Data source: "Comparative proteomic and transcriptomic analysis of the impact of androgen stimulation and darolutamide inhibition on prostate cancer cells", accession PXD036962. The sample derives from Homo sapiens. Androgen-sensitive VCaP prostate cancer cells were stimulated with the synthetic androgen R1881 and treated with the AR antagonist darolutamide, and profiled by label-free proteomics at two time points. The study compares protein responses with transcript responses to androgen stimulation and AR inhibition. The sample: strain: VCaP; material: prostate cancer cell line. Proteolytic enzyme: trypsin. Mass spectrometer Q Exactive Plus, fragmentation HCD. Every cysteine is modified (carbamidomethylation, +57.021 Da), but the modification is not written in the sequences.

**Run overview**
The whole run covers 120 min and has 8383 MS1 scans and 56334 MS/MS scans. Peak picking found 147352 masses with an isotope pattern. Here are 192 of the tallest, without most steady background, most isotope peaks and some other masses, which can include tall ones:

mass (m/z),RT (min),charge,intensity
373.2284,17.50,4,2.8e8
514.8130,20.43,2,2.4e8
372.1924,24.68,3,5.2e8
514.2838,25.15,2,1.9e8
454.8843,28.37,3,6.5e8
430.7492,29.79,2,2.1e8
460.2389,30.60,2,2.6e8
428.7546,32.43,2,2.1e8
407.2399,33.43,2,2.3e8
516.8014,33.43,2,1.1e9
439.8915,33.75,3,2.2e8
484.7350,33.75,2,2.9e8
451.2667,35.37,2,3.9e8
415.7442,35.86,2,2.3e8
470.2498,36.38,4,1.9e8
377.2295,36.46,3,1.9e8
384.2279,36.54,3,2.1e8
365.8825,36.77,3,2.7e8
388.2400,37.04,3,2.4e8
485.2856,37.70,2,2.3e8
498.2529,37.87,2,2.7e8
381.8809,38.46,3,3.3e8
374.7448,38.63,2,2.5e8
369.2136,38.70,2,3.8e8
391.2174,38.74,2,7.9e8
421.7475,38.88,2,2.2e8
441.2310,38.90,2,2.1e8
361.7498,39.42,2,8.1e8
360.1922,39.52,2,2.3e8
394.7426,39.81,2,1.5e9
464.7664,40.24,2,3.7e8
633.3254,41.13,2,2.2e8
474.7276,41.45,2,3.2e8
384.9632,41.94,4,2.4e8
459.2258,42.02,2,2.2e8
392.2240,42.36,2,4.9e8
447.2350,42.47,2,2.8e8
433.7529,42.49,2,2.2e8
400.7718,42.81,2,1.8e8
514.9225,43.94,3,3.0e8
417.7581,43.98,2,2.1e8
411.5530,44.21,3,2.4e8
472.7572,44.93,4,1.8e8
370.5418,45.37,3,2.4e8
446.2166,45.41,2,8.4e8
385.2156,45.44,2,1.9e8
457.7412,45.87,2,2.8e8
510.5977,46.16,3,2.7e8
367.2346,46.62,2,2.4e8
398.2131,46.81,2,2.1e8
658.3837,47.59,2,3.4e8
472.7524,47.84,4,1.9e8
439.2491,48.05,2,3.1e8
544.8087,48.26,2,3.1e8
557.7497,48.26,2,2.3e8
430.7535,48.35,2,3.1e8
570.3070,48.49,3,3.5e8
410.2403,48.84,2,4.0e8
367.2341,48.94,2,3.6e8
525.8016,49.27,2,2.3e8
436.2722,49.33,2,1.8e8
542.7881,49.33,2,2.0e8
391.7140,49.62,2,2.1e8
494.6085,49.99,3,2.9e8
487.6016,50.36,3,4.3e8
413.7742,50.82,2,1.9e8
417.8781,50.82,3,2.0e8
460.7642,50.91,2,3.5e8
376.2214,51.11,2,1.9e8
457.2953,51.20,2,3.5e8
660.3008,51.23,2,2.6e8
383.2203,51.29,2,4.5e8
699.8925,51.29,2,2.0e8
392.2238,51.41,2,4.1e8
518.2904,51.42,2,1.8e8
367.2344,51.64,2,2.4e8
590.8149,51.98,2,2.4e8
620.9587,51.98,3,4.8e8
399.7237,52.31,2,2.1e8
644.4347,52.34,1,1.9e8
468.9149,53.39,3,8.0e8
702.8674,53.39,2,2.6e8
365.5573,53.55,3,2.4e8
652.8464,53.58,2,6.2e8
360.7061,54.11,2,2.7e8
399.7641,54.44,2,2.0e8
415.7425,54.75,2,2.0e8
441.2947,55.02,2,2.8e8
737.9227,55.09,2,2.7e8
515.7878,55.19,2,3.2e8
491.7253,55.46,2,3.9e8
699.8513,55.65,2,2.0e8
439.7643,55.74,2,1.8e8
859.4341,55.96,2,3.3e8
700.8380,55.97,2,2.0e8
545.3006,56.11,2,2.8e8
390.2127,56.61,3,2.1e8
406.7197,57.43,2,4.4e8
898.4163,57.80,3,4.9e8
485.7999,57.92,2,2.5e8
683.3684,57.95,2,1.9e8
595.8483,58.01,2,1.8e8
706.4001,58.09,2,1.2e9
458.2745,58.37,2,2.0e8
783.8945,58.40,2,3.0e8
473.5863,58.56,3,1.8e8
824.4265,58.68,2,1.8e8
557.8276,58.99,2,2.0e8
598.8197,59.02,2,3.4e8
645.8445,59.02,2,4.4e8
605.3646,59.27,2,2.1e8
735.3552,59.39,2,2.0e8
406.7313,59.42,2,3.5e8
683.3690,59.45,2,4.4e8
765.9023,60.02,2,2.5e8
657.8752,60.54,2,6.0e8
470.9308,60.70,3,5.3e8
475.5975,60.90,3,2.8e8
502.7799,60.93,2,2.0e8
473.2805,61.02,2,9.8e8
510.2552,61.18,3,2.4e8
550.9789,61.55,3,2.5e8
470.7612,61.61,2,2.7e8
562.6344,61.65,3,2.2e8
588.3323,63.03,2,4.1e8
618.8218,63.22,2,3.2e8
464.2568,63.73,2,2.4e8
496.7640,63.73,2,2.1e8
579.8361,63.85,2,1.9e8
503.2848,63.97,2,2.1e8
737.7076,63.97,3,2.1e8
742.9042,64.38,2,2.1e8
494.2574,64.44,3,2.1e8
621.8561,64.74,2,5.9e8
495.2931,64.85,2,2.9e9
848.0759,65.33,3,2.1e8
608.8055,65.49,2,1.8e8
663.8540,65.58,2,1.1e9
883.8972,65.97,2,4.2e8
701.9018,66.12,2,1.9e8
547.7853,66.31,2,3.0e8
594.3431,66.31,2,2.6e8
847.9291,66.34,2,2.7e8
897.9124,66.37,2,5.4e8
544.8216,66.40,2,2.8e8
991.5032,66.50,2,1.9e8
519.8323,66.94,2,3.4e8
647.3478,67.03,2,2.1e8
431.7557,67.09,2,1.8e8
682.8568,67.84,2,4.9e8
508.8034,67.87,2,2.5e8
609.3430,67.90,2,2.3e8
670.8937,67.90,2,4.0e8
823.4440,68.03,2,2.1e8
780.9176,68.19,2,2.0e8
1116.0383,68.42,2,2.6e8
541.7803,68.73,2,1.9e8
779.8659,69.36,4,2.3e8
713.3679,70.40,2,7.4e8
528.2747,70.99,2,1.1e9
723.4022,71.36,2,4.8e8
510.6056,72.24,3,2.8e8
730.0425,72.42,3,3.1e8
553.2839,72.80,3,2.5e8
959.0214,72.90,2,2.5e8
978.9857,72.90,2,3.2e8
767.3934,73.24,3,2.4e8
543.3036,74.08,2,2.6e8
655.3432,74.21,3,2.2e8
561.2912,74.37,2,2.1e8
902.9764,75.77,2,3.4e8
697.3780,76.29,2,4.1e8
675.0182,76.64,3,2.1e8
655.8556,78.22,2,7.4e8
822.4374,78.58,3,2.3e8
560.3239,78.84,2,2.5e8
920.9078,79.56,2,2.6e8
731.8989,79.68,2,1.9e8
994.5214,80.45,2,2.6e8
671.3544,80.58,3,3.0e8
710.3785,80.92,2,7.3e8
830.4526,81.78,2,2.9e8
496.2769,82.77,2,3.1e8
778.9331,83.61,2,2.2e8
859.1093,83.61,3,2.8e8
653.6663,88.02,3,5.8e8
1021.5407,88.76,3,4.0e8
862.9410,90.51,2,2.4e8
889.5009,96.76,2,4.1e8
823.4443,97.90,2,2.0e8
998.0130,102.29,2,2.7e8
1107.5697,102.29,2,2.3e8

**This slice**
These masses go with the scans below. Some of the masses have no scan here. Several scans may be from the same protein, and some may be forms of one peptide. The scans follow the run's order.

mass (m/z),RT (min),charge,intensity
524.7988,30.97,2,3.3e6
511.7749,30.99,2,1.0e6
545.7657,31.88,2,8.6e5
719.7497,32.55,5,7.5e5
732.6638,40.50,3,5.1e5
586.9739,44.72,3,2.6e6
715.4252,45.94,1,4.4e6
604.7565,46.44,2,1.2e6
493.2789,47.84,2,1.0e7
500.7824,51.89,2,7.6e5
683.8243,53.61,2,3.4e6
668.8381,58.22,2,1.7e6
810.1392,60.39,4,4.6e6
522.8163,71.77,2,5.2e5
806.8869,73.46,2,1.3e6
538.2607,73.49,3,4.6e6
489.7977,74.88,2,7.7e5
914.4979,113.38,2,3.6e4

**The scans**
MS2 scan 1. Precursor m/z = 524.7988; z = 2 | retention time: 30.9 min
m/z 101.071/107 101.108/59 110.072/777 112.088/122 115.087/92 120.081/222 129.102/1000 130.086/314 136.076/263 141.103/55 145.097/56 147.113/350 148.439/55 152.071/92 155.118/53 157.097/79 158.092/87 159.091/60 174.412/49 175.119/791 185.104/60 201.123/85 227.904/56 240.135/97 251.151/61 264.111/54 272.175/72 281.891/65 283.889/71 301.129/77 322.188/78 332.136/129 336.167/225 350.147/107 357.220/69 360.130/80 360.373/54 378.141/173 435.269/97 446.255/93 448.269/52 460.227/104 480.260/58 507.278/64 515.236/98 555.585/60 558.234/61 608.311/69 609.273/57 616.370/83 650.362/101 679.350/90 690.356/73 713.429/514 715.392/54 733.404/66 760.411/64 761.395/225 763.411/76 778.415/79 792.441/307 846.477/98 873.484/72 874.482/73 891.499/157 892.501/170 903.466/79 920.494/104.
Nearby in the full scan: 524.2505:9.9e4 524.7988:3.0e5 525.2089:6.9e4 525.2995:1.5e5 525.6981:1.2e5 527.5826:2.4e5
Leading candidate: KQLAASAGFR
Posterior probability: 99%
Protein: eEF1A lysine and N-terminal methyltransferase (METTL13, Q8N6R0)
Identified fragments:
immonium Q	101.071
a1	101.108
immonium R-NH3	112.088
immonium F	120.081
y1-NH3	158.092
y1	175.119
b2-NH3	240.135
y2	322.188
y6	608.311
y7	679.350
y8	792.441
b9	874.482
y9-NH3	903.466
y9	920.494

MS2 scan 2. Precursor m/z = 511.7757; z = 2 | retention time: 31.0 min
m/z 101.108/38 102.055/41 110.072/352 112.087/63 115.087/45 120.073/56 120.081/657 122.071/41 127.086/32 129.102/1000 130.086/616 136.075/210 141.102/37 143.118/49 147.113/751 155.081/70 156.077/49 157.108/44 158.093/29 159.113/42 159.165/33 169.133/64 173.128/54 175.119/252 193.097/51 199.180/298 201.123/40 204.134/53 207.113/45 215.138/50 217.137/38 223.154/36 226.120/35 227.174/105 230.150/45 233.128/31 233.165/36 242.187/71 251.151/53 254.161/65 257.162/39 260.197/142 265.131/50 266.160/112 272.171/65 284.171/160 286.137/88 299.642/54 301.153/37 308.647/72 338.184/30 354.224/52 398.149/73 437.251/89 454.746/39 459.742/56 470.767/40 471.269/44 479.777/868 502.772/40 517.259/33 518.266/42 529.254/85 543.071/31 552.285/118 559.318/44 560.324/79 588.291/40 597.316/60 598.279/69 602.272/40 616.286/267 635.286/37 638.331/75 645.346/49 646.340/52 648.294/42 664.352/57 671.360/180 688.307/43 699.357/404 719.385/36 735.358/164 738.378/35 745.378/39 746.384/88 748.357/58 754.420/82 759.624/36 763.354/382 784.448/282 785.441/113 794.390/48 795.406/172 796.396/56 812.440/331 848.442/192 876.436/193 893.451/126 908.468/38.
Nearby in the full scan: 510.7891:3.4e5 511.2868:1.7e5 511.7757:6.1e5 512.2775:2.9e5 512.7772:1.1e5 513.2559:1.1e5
Leading candidate: RPQM(ox)SFLK
Posterior probability: 95%
Protein: eEF1A lysine and N-terminal methyltransferase (METTL13, Q8N6R0)
Identified fragments:
immonium K	101.108
immonium R-NH3	112.087
immonium F	120.081
y1-H2O	129.102
y1-NH3	130.086
y1	147.113
y2-H2O	242.187
b2	254.161
y2	260.197
b4^2	265.131
b5-H2O^2	299.642
b5^2	308.647
a3	354.224
precursor-CH4SO^2	479.777
precursor-H2O^2	502.772
b4	529.254
b5-CH4SO	552.285
a5	588.291
b5-H2O	598.279
b5	616.286
b6-CH4SO	699.357
a6	735.358
b6	763.354
b7-CH4SO	812.440
a7	848.442
b7	876.436

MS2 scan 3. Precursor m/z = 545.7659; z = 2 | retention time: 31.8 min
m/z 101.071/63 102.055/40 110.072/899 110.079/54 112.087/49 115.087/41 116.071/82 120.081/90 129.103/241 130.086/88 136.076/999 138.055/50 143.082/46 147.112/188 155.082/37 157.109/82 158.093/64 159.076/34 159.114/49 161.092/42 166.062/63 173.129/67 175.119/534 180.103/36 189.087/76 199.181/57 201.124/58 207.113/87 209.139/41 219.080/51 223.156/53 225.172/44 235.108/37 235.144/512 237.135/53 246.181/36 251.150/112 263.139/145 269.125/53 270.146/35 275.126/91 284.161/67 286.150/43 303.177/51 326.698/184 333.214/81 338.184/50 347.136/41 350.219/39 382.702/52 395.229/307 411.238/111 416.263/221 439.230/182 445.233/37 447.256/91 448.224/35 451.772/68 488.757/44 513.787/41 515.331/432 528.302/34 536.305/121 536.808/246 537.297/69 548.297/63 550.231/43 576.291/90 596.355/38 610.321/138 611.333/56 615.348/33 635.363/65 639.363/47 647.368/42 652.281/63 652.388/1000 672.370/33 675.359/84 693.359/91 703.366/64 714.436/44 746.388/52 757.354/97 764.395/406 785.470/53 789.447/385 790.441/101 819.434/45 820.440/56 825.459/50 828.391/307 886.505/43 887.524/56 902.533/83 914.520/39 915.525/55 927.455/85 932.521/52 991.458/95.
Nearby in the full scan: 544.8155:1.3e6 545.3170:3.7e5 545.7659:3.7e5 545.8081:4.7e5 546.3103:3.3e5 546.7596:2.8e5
Leading candidate: VYAM(ox)YNSVK
Posterior probability: 99%
Protein: Fibronectin type III domain-containing protein 3B (FNDC3B, Q53EP0)
Identified fragments:
y1-H2O	129.103
y1-NH3	130.086
immonium Y	136.076
y1	147.112
a2	235.144
y2	246.181
b2	263.139
y3	333.214
y4	447.256
y5	610.321
y6-CH4SO	693.359
y6	757.354
y7-CH4SO	764.395
y7	828.391
y8-CH4SO	927.455
y8	991.458

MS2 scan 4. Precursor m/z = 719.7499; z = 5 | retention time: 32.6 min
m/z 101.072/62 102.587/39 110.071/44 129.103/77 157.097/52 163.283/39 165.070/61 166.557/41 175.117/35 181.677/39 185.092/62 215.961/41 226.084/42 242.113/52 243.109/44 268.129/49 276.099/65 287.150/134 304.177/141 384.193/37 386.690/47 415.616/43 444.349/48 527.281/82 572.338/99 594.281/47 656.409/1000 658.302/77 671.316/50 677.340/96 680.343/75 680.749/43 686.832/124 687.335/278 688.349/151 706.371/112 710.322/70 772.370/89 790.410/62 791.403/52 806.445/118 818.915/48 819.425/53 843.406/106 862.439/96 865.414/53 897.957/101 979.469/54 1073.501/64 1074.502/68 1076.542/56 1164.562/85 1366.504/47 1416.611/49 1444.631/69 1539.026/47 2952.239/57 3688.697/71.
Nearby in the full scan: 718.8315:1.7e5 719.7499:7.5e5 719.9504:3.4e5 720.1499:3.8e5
Leading candidate: FRPENQATENQEPSTAASGPASAATM(ox)KPHPTVQK
Posterior probability: 90%
Protein: RalBP1-associated Eps domain-containing protein 2 (REPS2, Q8NFH8)
Identified fragments:
immonium Q	101.072
immonium H	110.071
y1-H2O	129.103
int(SGP)	242.113
b2-NH3	287.150
b2	304.177
b6^2	386.690
y15^3	527.281
y5	572.338
b10^2	594.281
b11^2	658.302
y13^2	706.371
b6	772.370
y15^2	790.410
y7	806.445
y16^2	818.915
b7	843.406
y17^2	862.439
y18^2	897.957
b9	1073.501
b31^3	1074.502
b12	1444.631

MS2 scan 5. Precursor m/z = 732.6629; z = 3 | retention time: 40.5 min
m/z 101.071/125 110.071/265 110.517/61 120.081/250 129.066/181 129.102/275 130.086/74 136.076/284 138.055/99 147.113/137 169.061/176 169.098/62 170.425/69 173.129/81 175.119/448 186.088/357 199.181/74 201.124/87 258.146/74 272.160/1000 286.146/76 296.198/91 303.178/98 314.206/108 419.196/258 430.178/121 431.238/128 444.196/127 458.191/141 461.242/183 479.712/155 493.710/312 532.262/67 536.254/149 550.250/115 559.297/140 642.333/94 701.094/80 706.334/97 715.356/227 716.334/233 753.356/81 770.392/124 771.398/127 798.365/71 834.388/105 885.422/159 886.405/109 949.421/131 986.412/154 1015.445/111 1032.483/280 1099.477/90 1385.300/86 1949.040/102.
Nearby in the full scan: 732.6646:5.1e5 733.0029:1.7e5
Leading candidate: GQYEHYHAIFDQM(ox)QQQR selected as M+1
Posterior probability: 99%
Protein: Serine/threonine-protein kinase Nek1 (NEK1, Q96PY6)
Identified fragments:
immonium Q	101.071
immonium H	110.071
immonium F	120.081
immonium Y	136.076
b2-NH3	169.061
y1	175.119
b2	186.088
y2-NH3	286.146
y2	303.178
y3	431.238
b7^2	458.191
b8^2	493.710
b9^2	550.250
y4	559.297
y5-CH4SO	642.333
y5	706.334
y6-CH4SO	770.392
y6-CH4SO 13C	771.398
y6	834.388
y7-CH4SO	885.422
y7	949.421
b8	986.412
y8-CH4SO	1032.483
b9	1099.477

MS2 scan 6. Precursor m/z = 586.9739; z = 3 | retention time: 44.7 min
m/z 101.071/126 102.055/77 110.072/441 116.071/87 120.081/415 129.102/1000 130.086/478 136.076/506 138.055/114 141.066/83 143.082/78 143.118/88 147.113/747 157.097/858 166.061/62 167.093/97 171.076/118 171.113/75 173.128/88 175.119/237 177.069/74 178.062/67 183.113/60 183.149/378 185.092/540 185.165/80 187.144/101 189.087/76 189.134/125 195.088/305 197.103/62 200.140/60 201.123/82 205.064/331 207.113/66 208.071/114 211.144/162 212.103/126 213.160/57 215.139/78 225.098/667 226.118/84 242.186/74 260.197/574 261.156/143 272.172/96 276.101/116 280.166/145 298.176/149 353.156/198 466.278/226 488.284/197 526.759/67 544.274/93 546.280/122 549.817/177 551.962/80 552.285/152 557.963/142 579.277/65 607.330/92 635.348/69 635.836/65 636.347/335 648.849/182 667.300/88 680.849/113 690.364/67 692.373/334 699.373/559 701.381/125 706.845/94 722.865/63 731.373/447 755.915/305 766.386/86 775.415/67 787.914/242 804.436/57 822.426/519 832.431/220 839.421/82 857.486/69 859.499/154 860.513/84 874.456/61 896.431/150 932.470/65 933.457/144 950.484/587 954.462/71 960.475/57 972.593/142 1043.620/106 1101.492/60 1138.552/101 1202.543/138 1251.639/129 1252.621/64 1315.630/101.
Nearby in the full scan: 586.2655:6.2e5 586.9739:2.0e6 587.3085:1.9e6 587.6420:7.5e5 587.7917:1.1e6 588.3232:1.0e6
Leading candidate: SPLTM(ox)DQIRPNTELK
Posterior probability: 99%
Protein: Ubiquitin conjugation factor E4 A (UBE4A, Q14139)
Identified fragments:
immonium Q	101.071
immonium E	102.055
y1-H2O	129.102
y1-NH3	130.086
y1	147.113
a2	157.097
b2	185.092
y2-H2O	242.186
y2	260.197
b3-H2O	280.166
b3	298.176
y9^2	549.817
y14^3	557.963
y10^2	607.330
y11-CH4SO^2	648.849
y11^2	680.849
y12-CH4SO^2	699.373
y6	701.381
y12-NH3^2	722.865
y12^2	731.373
y13-CH4SO^2	755.915
y13^2	787.914
y7	857.486
b10-NH3	1138.552

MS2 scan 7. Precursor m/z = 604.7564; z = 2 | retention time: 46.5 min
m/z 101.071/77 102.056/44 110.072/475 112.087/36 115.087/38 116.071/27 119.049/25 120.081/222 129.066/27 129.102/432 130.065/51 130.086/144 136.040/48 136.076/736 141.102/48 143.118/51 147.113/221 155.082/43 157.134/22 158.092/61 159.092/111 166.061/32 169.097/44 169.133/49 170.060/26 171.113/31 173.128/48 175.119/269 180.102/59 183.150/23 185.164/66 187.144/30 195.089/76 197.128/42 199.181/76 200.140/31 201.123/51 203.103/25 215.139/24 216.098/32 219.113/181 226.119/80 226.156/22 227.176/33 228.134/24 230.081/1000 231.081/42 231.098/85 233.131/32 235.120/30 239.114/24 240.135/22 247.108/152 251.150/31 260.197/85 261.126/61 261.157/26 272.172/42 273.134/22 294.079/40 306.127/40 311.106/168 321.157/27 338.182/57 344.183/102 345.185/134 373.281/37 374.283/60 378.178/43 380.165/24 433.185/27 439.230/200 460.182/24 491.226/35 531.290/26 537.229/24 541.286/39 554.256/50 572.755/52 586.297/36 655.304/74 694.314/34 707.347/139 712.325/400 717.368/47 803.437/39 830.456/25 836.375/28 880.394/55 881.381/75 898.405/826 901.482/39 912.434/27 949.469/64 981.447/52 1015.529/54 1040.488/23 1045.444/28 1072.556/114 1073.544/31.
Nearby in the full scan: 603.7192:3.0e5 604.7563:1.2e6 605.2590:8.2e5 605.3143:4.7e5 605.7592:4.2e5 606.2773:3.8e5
Leading candidate: YM(ox)WGTDTYR
Posterior probability: 99%
Protein: Ubiquitin conjugation factor E4 A (UBE4A, Q14139)
Identified fragments:
immonium R-NH3	112.087
immonium Y	136.076
y1-NH3	158.092
immonium W	159.092
y1	175.119
b2-CH4SO	247.108
b2	311.106
y2-NH3	321.157
y2	338.182
b3-CH4SO	433.185
y3	439.230
int(WGTD)	460.182
y4-NH3	537.229
y4	554.256
precursor-CH4SO^2	572.755
y5	655.304
y6-H2O	694.314
y6	712.325
y7-H2O	880.394
y7-NH3	881.381
y7	898.405
y8-CH4SO	981.447
y8	1045.444

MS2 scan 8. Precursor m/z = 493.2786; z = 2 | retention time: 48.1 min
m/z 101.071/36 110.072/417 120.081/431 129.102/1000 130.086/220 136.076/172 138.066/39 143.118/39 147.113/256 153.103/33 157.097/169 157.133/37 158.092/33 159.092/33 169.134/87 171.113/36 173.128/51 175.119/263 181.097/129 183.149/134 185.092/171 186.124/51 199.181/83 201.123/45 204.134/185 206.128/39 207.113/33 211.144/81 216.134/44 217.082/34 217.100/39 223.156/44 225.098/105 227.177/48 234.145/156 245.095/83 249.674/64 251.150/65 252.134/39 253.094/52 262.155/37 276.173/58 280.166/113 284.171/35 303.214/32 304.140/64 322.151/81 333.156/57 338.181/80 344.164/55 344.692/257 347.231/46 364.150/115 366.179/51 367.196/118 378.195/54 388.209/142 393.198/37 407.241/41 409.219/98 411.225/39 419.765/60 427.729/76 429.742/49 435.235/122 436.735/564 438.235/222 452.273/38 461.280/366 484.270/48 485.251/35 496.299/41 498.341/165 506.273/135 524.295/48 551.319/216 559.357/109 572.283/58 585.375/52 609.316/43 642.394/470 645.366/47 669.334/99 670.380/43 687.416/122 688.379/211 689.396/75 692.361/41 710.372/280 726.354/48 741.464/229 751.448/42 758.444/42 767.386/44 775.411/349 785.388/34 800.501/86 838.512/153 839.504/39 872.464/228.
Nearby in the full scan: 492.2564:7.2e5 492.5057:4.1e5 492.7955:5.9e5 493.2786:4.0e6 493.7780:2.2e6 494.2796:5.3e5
Leading candidate: M(ox)PVGSPLLR
Posterior probability: 90%
Protein: Large ribosomal subunit protein mL66 (MRPS18A, Q9NVS2)
Identified fragments:
y1-NH3	158.092
y1	175.119
b2-CH4SO	181.097
a2	217.100
b2	245.095
y4^2	249.674
b3-CH4SO	280.166
b3	344.164
y8^2	419.765
precursor-CH4SO^2	461.280
precursor-H2O^2	484.270
y4	498.341
y5	585.375
y6	642.394
y7	741.464
y8	838.512

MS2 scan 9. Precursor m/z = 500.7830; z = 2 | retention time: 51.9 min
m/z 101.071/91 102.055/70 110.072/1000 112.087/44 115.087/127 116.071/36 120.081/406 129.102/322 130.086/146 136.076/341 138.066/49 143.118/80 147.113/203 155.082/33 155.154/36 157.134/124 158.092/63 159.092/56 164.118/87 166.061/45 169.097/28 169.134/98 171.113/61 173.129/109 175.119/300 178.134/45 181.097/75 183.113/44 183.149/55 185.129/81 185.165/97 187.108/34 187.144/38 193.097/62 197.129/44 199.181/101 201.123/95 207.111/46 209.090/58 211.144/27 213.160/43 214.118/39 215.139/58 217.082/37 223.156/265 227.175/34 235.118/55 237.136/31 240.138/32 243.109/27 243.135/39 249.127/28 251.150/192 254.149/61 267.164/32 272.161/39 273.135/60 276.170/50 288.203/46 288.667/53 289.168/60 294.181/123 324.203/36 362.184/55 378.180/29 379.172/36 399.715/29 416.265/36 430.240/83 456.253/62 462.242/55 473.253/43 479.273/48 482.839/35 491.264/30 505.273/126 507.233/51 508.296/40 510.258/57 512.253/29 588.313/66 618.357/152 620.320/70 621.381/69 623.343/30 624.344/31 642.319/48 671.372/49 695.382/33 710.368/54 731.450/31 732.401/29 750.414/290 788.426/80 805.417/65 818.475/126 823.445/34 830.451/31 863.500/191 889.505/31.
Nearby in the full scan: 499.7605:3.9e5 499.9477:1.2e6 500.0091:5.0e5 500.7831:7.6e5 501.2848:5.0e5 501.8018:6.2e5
Leading candidate: HLEILGYR
Posterior probability: 99%
Protein: FAST kinase domain-containing protein 1, mitochondrial (FASTKD1, Q53R41)
Identified fragments:
immonium E	102.055
immonium H	110.072
immonium R-NH3	112.087
immonium Y	136.076
y1-NH3	158.092
y1	175.119
a2	223.156
b2	251.150
b3-H2O	362.184
y3-NH3	378.180
y4-NH3	491.264
y6-H2O	732.401
y6	750.414
y7	863.500

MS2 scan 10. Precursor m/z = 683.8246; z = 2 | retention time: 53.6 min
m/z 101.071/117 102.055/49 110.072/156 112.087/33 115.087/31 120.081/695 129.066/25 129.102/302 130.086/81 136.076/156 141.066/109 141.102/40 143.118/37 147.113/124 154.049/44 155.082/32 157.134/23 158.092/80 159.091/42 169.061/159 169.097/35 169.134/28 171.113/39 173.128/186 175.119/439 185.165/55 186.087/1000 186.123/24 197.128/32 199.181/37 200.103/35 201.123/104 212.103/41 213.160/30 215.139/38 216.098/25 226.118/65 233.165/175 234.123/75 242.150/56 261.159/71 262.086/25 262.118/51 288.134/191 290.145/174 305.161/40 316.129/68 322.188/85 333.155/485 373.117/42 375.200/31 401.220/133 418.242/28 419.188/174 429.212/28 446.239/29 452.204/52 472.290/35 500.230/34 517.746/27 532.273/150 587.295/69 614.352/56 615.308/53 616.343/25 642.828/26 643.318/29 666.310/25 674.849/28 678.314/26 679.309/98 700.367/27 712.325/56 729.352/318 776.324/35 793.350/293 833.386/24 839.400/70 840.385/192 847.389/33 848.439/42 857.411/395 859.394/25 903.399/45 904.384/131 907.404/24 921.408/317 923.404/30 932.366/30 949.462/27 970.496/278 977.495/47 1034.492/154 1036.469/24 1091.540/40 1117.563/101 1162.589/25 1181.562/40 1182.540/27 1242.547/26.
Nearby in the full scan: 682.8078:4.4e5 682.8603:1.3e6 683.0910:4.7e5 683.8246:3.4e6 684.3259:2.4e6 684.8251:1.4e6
Leading candidate: ANFLQNM(ox)IEDR
Posterior probability: 99%
Protein: Protein transport protein Sec24A (SEC24A, O95486)
Identified fragments:
immonium Q	101.071
immonium E	102.055
immonium R-NH3	112.087
immonium F	120.081
a2	158.092
b2-NH3	169.061
y1	175.119
b2	186.087
int(FL-CO)	233.165
int(NF-CO)	234.123
int(LQ)	242.150
int(FL)	261.159
int(NM(ox))	262.086
int(NF)	262.118
y2	290.145
a3	305.161
b3-NH3	316.129
b3	333.155
int(NFL)	375.200
a4	418.242
y3	419.188
b4-NH3	429.212
b4	446.239
y7-H2O^2	452.204
y8^2	517.746
y4	532.273
y5-CH4SO	615.308
y5	679.309
y6-CH4SO	729.352
y6-NH3	776.324
y6	793.350
y7-CH4SO	857.411
y7-H2O	903.399
y7-NH3	904.384
y7	921.408
y8-CH4SO	970.496
y8	1034.492
y9-CH4SO	1117.563
y9	1181.562

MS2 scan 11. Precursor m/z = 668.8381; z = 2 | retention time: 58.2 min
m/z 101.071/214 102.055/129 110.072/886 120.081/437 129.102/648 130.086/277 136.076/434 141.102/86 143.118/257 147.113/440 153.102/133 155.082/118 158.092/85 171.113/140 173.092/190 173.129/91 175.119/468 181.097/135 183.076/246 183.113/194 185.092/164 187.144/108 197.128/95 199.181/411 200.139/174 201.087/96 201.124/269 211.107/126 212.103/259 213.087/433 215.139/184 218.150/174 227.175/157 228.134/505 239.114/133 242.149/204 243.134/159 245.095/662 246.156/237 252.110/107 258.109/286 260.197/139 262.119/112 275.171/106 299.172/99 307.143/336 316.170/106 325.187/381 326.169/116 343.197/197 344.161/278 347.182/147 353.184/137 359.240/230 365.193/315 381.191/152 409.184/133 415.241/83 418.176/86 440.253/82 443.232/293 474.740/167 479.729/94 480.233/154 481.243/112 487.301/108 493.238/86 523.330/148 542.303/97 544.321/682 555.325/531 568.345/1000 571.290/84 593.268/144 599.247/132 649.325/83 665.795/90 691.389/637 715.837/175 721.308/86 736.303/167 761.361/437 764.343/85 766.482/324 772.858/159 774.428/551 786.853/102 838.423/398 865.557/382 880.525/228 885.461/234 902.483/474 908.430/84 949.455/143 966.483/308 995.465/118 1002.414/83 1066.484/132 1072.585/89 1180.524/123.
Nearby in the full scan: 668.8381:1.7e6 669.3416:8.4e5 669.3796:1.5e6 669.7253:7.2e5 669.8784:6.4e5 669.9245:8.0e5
Leading candidate: EAGLQM(ox)FGQLAR
Posterior probability: 99%
Protein: Ubiquitin conjugation factor E4 A (UBE4A, Q14139)
Identified fragments:
immonium Q	101.071
a1	102.055
immonium F	120.081
y1-NH3	158.092
a2	173.092
y1	175.119
b2-H2O	183.076
b2	201.087
int(AGL)	242.149
y2	246.156
b3	258.109
int(GLQ)	299.172
b4-H2O	353.184
y3	359.240
b5-H2O	481.243
y4	487.301
y5	544.321
y6	691.389
y7-CH4SO	774.428
y7	838.423
y8-CH4SO	902.483
y8-NH3	949.455
y8	966.483
y10-CH4SO	1072.585
Probable second peptide in the scan: LNISFPATGCQK, 2+, precursor 668.34. Ions: y1 147.113, b2 228.134, y2 275.171, y5 593.268, y7 761.361, y8 908.430, y9 995.465

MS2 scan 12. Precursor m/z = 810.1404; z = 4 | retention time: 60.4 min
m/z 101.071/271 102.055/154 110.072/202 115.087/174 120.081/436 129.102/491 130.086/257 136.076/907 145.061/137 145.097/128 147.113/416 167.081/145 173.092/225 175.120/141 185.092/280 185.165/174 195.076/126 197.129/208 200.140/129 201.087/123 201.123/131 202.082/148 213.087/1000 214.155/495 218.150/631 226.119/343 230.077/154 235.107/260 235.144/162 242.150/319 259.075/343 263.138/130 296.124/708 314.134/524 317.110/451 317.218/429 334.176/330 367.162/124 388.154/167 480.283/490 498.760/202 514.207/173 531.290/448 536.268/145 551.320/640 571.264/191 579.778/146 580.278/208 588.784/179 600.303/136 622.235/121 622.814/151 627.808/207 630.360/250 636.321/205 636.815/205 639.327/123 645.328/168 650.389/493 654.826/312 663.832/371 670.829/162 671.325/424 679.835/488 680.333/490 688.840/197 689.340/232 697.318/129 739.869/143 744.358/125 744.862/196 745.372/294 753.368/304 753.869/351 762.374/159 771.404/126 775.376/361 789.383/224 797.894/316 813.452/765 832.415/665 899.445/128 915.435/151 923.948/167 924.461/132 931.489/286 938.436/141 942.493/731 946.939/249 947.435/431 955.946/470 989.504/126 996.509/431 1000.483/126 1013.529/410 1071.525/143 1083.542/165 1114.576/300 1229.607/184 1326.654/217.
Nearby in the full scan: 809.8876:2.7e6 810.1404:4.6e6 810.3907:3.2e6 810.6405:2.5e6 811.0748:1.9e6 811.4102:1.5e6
Leading candidate: QIIANHHM(ox)QSISFASGGDPDTAEYVAYVAK selected as M+1
Posterior probability: 99%
Protein: SHC-transforming protein 1 (SHC1, P29353)
Identified fragments:
a1	101.071
immonium E	102.055
immonium H	110.072
immonium F	120.081
y1-H2O	129.102
y1-NH3	130.086
immonium Y	136.076
int(SG)	145.061
int(TA-CO)	145.097
y1	147.113
int(TA)	173.092
int(DP-CO)	185.092
y2-H2O	200.140
int(AE)	201.087
y2-NH3	201.123
int(SGG)	202.082
int(DP)	213.087
a2	214.155
y2	218.150
int(GGD)	230.077
int(SF)	235.107
int(YV-CO)	235.144
b2	242.150
int(YV)	263.138
int(PDT-H2O)	296.124
int(PDT)	314.134
int(SGGD)	317.110
y3	317.218
int(YVA)	334.176
y4	480.283
y9-NH3^2	498.760
y5	551.320
b10-H2O^2	579.778
b16^3	580.278
b10^2	588.784
b11-H2O^2	636.321
b11-NH3^2	636.815
b11^2	645.328
y6	650.389
y12-H2O^2	654.826
y12^2	663.832
b12-H2O^2	679.835
b12-NH3^2	680.333
b12^2	688.840
b12^2 13C	689.340
b13-H2O^2	753.368
b13-NH3^2	753.869
b13^2	762.374
b14-NH3^2	789.383
b14^2	797.894
y7	813.452
y8	942.493
b18-H2O^2	946.939
b18-NH3^2	947.435
b18^2	955.946
y9-NH3	996.509
y9	1013.529
b9-H2O	1071.525
y10	1114.576
y11	1229.607
y12	1326.654

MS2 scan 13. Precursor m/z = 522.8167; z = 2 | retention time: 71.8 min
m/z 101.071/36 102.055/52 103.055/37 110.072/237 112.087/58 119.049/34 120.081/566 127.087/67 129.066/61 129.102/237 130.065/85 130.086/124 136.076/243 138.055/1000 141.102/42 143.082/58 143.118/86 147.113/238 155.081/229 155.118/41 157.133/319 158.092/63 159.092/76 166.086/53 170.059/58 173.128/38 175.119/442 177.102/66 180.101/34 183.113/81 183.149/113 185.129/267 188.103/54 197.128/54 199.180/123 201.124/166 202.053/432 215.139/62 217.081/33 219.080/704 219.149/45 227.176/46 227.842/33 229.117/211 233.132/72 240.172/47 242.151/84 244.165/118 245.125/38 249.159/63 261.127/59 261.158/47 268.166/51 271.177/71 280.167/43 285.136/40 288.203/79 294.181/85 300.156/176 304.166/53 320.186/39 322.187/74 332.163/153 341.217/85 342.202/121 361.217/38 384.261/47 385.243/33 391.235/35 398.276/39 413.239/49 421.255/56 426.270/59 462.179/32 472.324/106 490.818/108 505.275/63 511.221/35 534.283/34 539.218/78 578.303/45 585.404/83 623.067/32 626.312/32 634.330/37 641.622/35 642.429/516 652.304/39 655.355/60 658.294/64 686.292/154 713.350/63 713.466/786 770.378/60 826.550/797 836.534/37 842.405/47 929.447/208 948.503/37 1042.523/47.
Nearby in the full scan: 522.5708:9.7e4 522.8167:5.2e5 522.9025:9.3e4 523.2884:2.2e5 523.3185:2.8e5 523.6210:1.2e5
Leading candidate: AM(ox)IAGLALLR
Posterior probability: 99%
Protein: eEF1A lysine and N-terminal methyltransferase (METTL13, Q8N6R0)
Identified fragments:
immonium R-NH3	112.087
b2-CH4SO	155.081
y1-NH3	158.092
y1	175.119
b2	219.080
int(IAG)	242.151
b3-CH4SO	268.166
y2-NH3	271.177
y2	288.203
a3	304.166
b3	332.163
y3-NH3	384.261
y4	472.324
precursor-CH4SO^2	490.818
y5	585.404
y6	642.429
y7	713.466
y8	826.550

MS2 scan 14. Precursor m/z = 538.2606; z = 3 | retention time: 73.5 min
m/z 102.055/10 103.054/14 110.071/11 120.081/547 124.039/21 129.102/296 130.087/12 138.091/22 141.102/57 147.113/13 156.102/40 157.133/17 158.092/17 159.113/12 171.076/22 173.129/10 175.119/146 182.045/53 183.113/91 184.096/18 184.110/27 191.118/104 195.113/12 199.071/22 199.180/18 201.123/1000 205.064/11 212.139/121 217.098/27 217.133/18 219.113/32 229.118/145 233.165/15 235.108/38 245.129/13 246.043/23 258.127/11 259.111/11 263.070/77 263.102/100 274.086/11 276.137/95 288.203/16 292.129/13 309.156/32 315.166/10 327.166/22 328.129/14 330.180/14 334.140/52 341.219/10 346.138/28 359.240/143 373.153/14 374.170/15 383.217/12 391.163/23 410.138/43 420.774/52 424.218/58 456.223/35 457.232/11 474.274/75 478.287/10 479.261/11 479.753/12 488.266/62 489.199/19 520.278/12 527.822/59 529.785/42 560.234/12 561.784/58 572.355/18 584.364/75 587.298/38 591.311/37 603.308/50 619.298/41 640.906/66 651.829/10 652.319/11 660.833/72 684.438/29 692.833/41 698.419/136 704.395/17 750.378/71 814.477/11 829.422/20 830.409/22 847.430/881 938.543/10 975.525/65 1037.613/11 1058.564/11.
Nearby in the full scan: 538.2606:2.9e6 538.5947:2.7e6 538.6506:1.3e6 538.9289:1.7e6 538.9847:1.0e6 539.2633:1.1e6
Leading candidate: DLFDM(ox)KPFEDALR
Posterior probability: 99%
Protein: SHC-transforming protein 1 (SHC1, P29353)
Identified fragments:
immonium E	102.055
immonium F	120.081
y1-NH3	158.092
y1	175.119
a2	201.123
int(PF-CO)	217.133
b2	229.118
int(FD-CO)	235.108
int(PF)	245.129
int(DM(ox))	263.070
int(FD)	263.102
int(M(ox)K)	276.137
y2	288.203
y3	359.240
int(PFE)	374.170
int(DM(ox)K)	391.163
int(FDM(ox))	410.138
y7^2	424.218
y8-H2O^2	479.261
y8-NH3^2	479.753
y8^2	488.266
int(PFED)	489.199
y9-CH4SO^2	529.785
int(PFEDA)	560.234
y9^2	561.784
y10-CH4SO^2	587.298
y5	603.308
y10^2	619.298
y11-CH4SO^2	660.833
y11^2	692.833
y6	750.378
y7-H2O	829.422
y7-NH3	830.409
y7	847.430
y8	975.525
y9-CH4SO	1058.564

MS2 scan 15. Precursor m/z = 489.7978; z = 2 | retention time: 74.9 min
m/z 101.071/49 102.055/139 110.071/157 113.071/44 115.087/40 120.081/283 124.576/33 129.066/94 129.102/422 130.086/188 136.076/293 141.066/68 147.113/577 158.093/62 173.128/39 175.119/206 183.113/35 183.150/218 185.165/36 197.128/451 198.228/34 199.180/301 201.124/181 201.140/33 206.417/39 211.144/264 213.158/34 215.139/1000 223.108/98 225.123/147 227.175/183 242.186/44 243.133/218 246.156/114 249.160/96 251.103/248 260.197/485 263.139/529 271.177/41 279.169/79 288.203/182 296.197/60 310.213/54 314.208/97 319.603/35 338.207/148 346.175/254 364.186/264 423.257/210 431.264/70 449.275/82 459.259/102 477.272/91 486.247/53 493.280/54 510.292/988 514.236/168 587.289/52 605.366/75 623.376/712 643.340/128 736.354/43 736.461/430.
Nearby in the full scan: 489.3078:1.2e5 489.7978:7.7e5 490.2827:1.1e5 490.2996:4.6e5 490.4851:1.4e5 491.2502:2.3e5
Leading candidate: ELLLSYLK
Posterior probability: 99%
Protein: FAST kinase domain-containing protein 1, mitochondrial (FASTKD1, Q53R41)
Identified fragments:
a1	102.055
y1-H2O	129.102
y1-NH3	130.086
immonium Y	136.076
y1	147.113
int(LS-CO)	173.128
int(LS-H2O)	183.113
int(LL-CO)	199.180
int(LS)	201.124
a2	215.139
int(SY-CO)	223.108
b2-H2O	225.123
int(LL)	227.175
y2-H2O	242.186
b2	243.133
int(SY)	251.103
y2	260.197
int(LLS-H2O)	296.197
int(LLS)	314.208
b3-H2O	338.207
int(LSY-H2O)	346.175
int(LSY)	364.186
y3	423.257
int(LLSY)	477.272
y4	510.292
y5-H2O	605.366
y5	623.376
y6	736.461

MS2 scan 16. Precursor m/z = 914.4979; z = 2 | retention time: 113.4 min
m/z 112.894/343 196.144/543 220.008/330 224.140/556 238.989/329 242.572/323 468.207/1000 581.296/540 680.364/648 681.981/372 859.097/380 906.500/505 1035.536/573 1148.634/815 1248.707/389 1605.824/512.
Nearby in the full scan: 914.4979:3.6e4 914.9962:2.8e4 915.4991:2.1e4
Leading candidate: QLED(-h2o)LVIEAVYADVLR
Posterior probability: 30%
Alternatives: QLE(-h2o)DLVIEAVYADVLR (5%); other (65%)
Localization is not certain.
Protein: COP9 signalosome complex subunit 7a (COPS7A, Q9UBW8), if the peptide is right
Identified fragments for the leading candidate:
b2-H2O	224.140
b4	468.207
b5	581.296
b6	680.364
y8	906.500
y9	1035.536
y10	1148.634

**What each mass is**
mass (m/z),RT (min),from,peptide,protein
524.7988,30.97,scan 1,KQLAASAGFR,METTL13
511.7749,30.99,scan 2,RPQM(ox)SFLK,METTL13
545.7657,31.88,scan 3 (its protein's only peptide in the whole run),VYAM(ox)YNSVK,FNDC3B (rests on one peptide)
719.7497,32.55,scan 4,FRPENQATENQEPSTAASGPASAATM(ox)KPHPTVQK,REPS2
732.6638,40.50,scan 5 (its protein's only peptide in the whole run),GQYEHYHAIFDQM(ox)QQQR selected as M+1,NEK1 (rests on one peptide)
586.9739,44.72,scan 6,SPLTM(ox)DQIRPNTELK,UBE4A
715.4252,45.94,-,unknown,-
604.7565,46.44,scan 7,YM(ox)WGTDTYR,UBE4A
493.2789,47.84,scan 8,M(ox)PVGSPLLR,MRPS18A
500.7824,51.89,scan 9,HLEILGYR,FASTKD1
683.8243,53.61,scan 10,ANFLQNM(ox)IEDR,SEC24A
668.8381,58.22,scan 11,EAGLQM(ox)FGQLAR,UBE4A
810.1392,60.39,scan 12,QIIANHHM(ox)QSISFASGGDPDTAEYVAYVAK selected as M+1,SHC1
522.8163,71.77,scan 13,AM(ox)IAGLALLR,METTL13
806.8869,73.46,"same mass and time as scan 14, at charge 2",DLFDM(ox)KPFEDALR,SHC1
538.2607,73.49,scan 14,DLFDM(ox)KPFEDALR,SHC1
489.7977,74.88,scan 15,ELLLSYLK,FASTKD1
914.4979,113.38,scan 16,QLED(-h2o)LVIEAVYADVLR (only a guess),"COPS7A, if the peptide is right"

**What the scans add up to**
- Scans 1, 2 and 13: 3 peptides of eEF1A lysine and N-terminal methyltransferase (METTL13, Q8N6R0). These scans cover residues 95-102, 322-331 and 476-485 of its 699 residues.
- Scans 6, 7 and 11: 3 peptides of Ubiquitin conjugation factor E4 A (UBE4A, Q14139). These scans cover residues 754-762, 833-844 and 1034-1048 of its 1066 residues.
- Scans 9 and 15: 2 peptides of FAST kinase domain-containing protein 1, mitochondrial (FASTKD1, Q53R41). These scans cover residues 401-408 and 804-811 of its 847 residues.
- Scans 12 and 14: 2 peptides of SHC-transforming protein 1 (SHC1, P29353). These scans cover residues 250-279 and 457-469 of its 583 residues.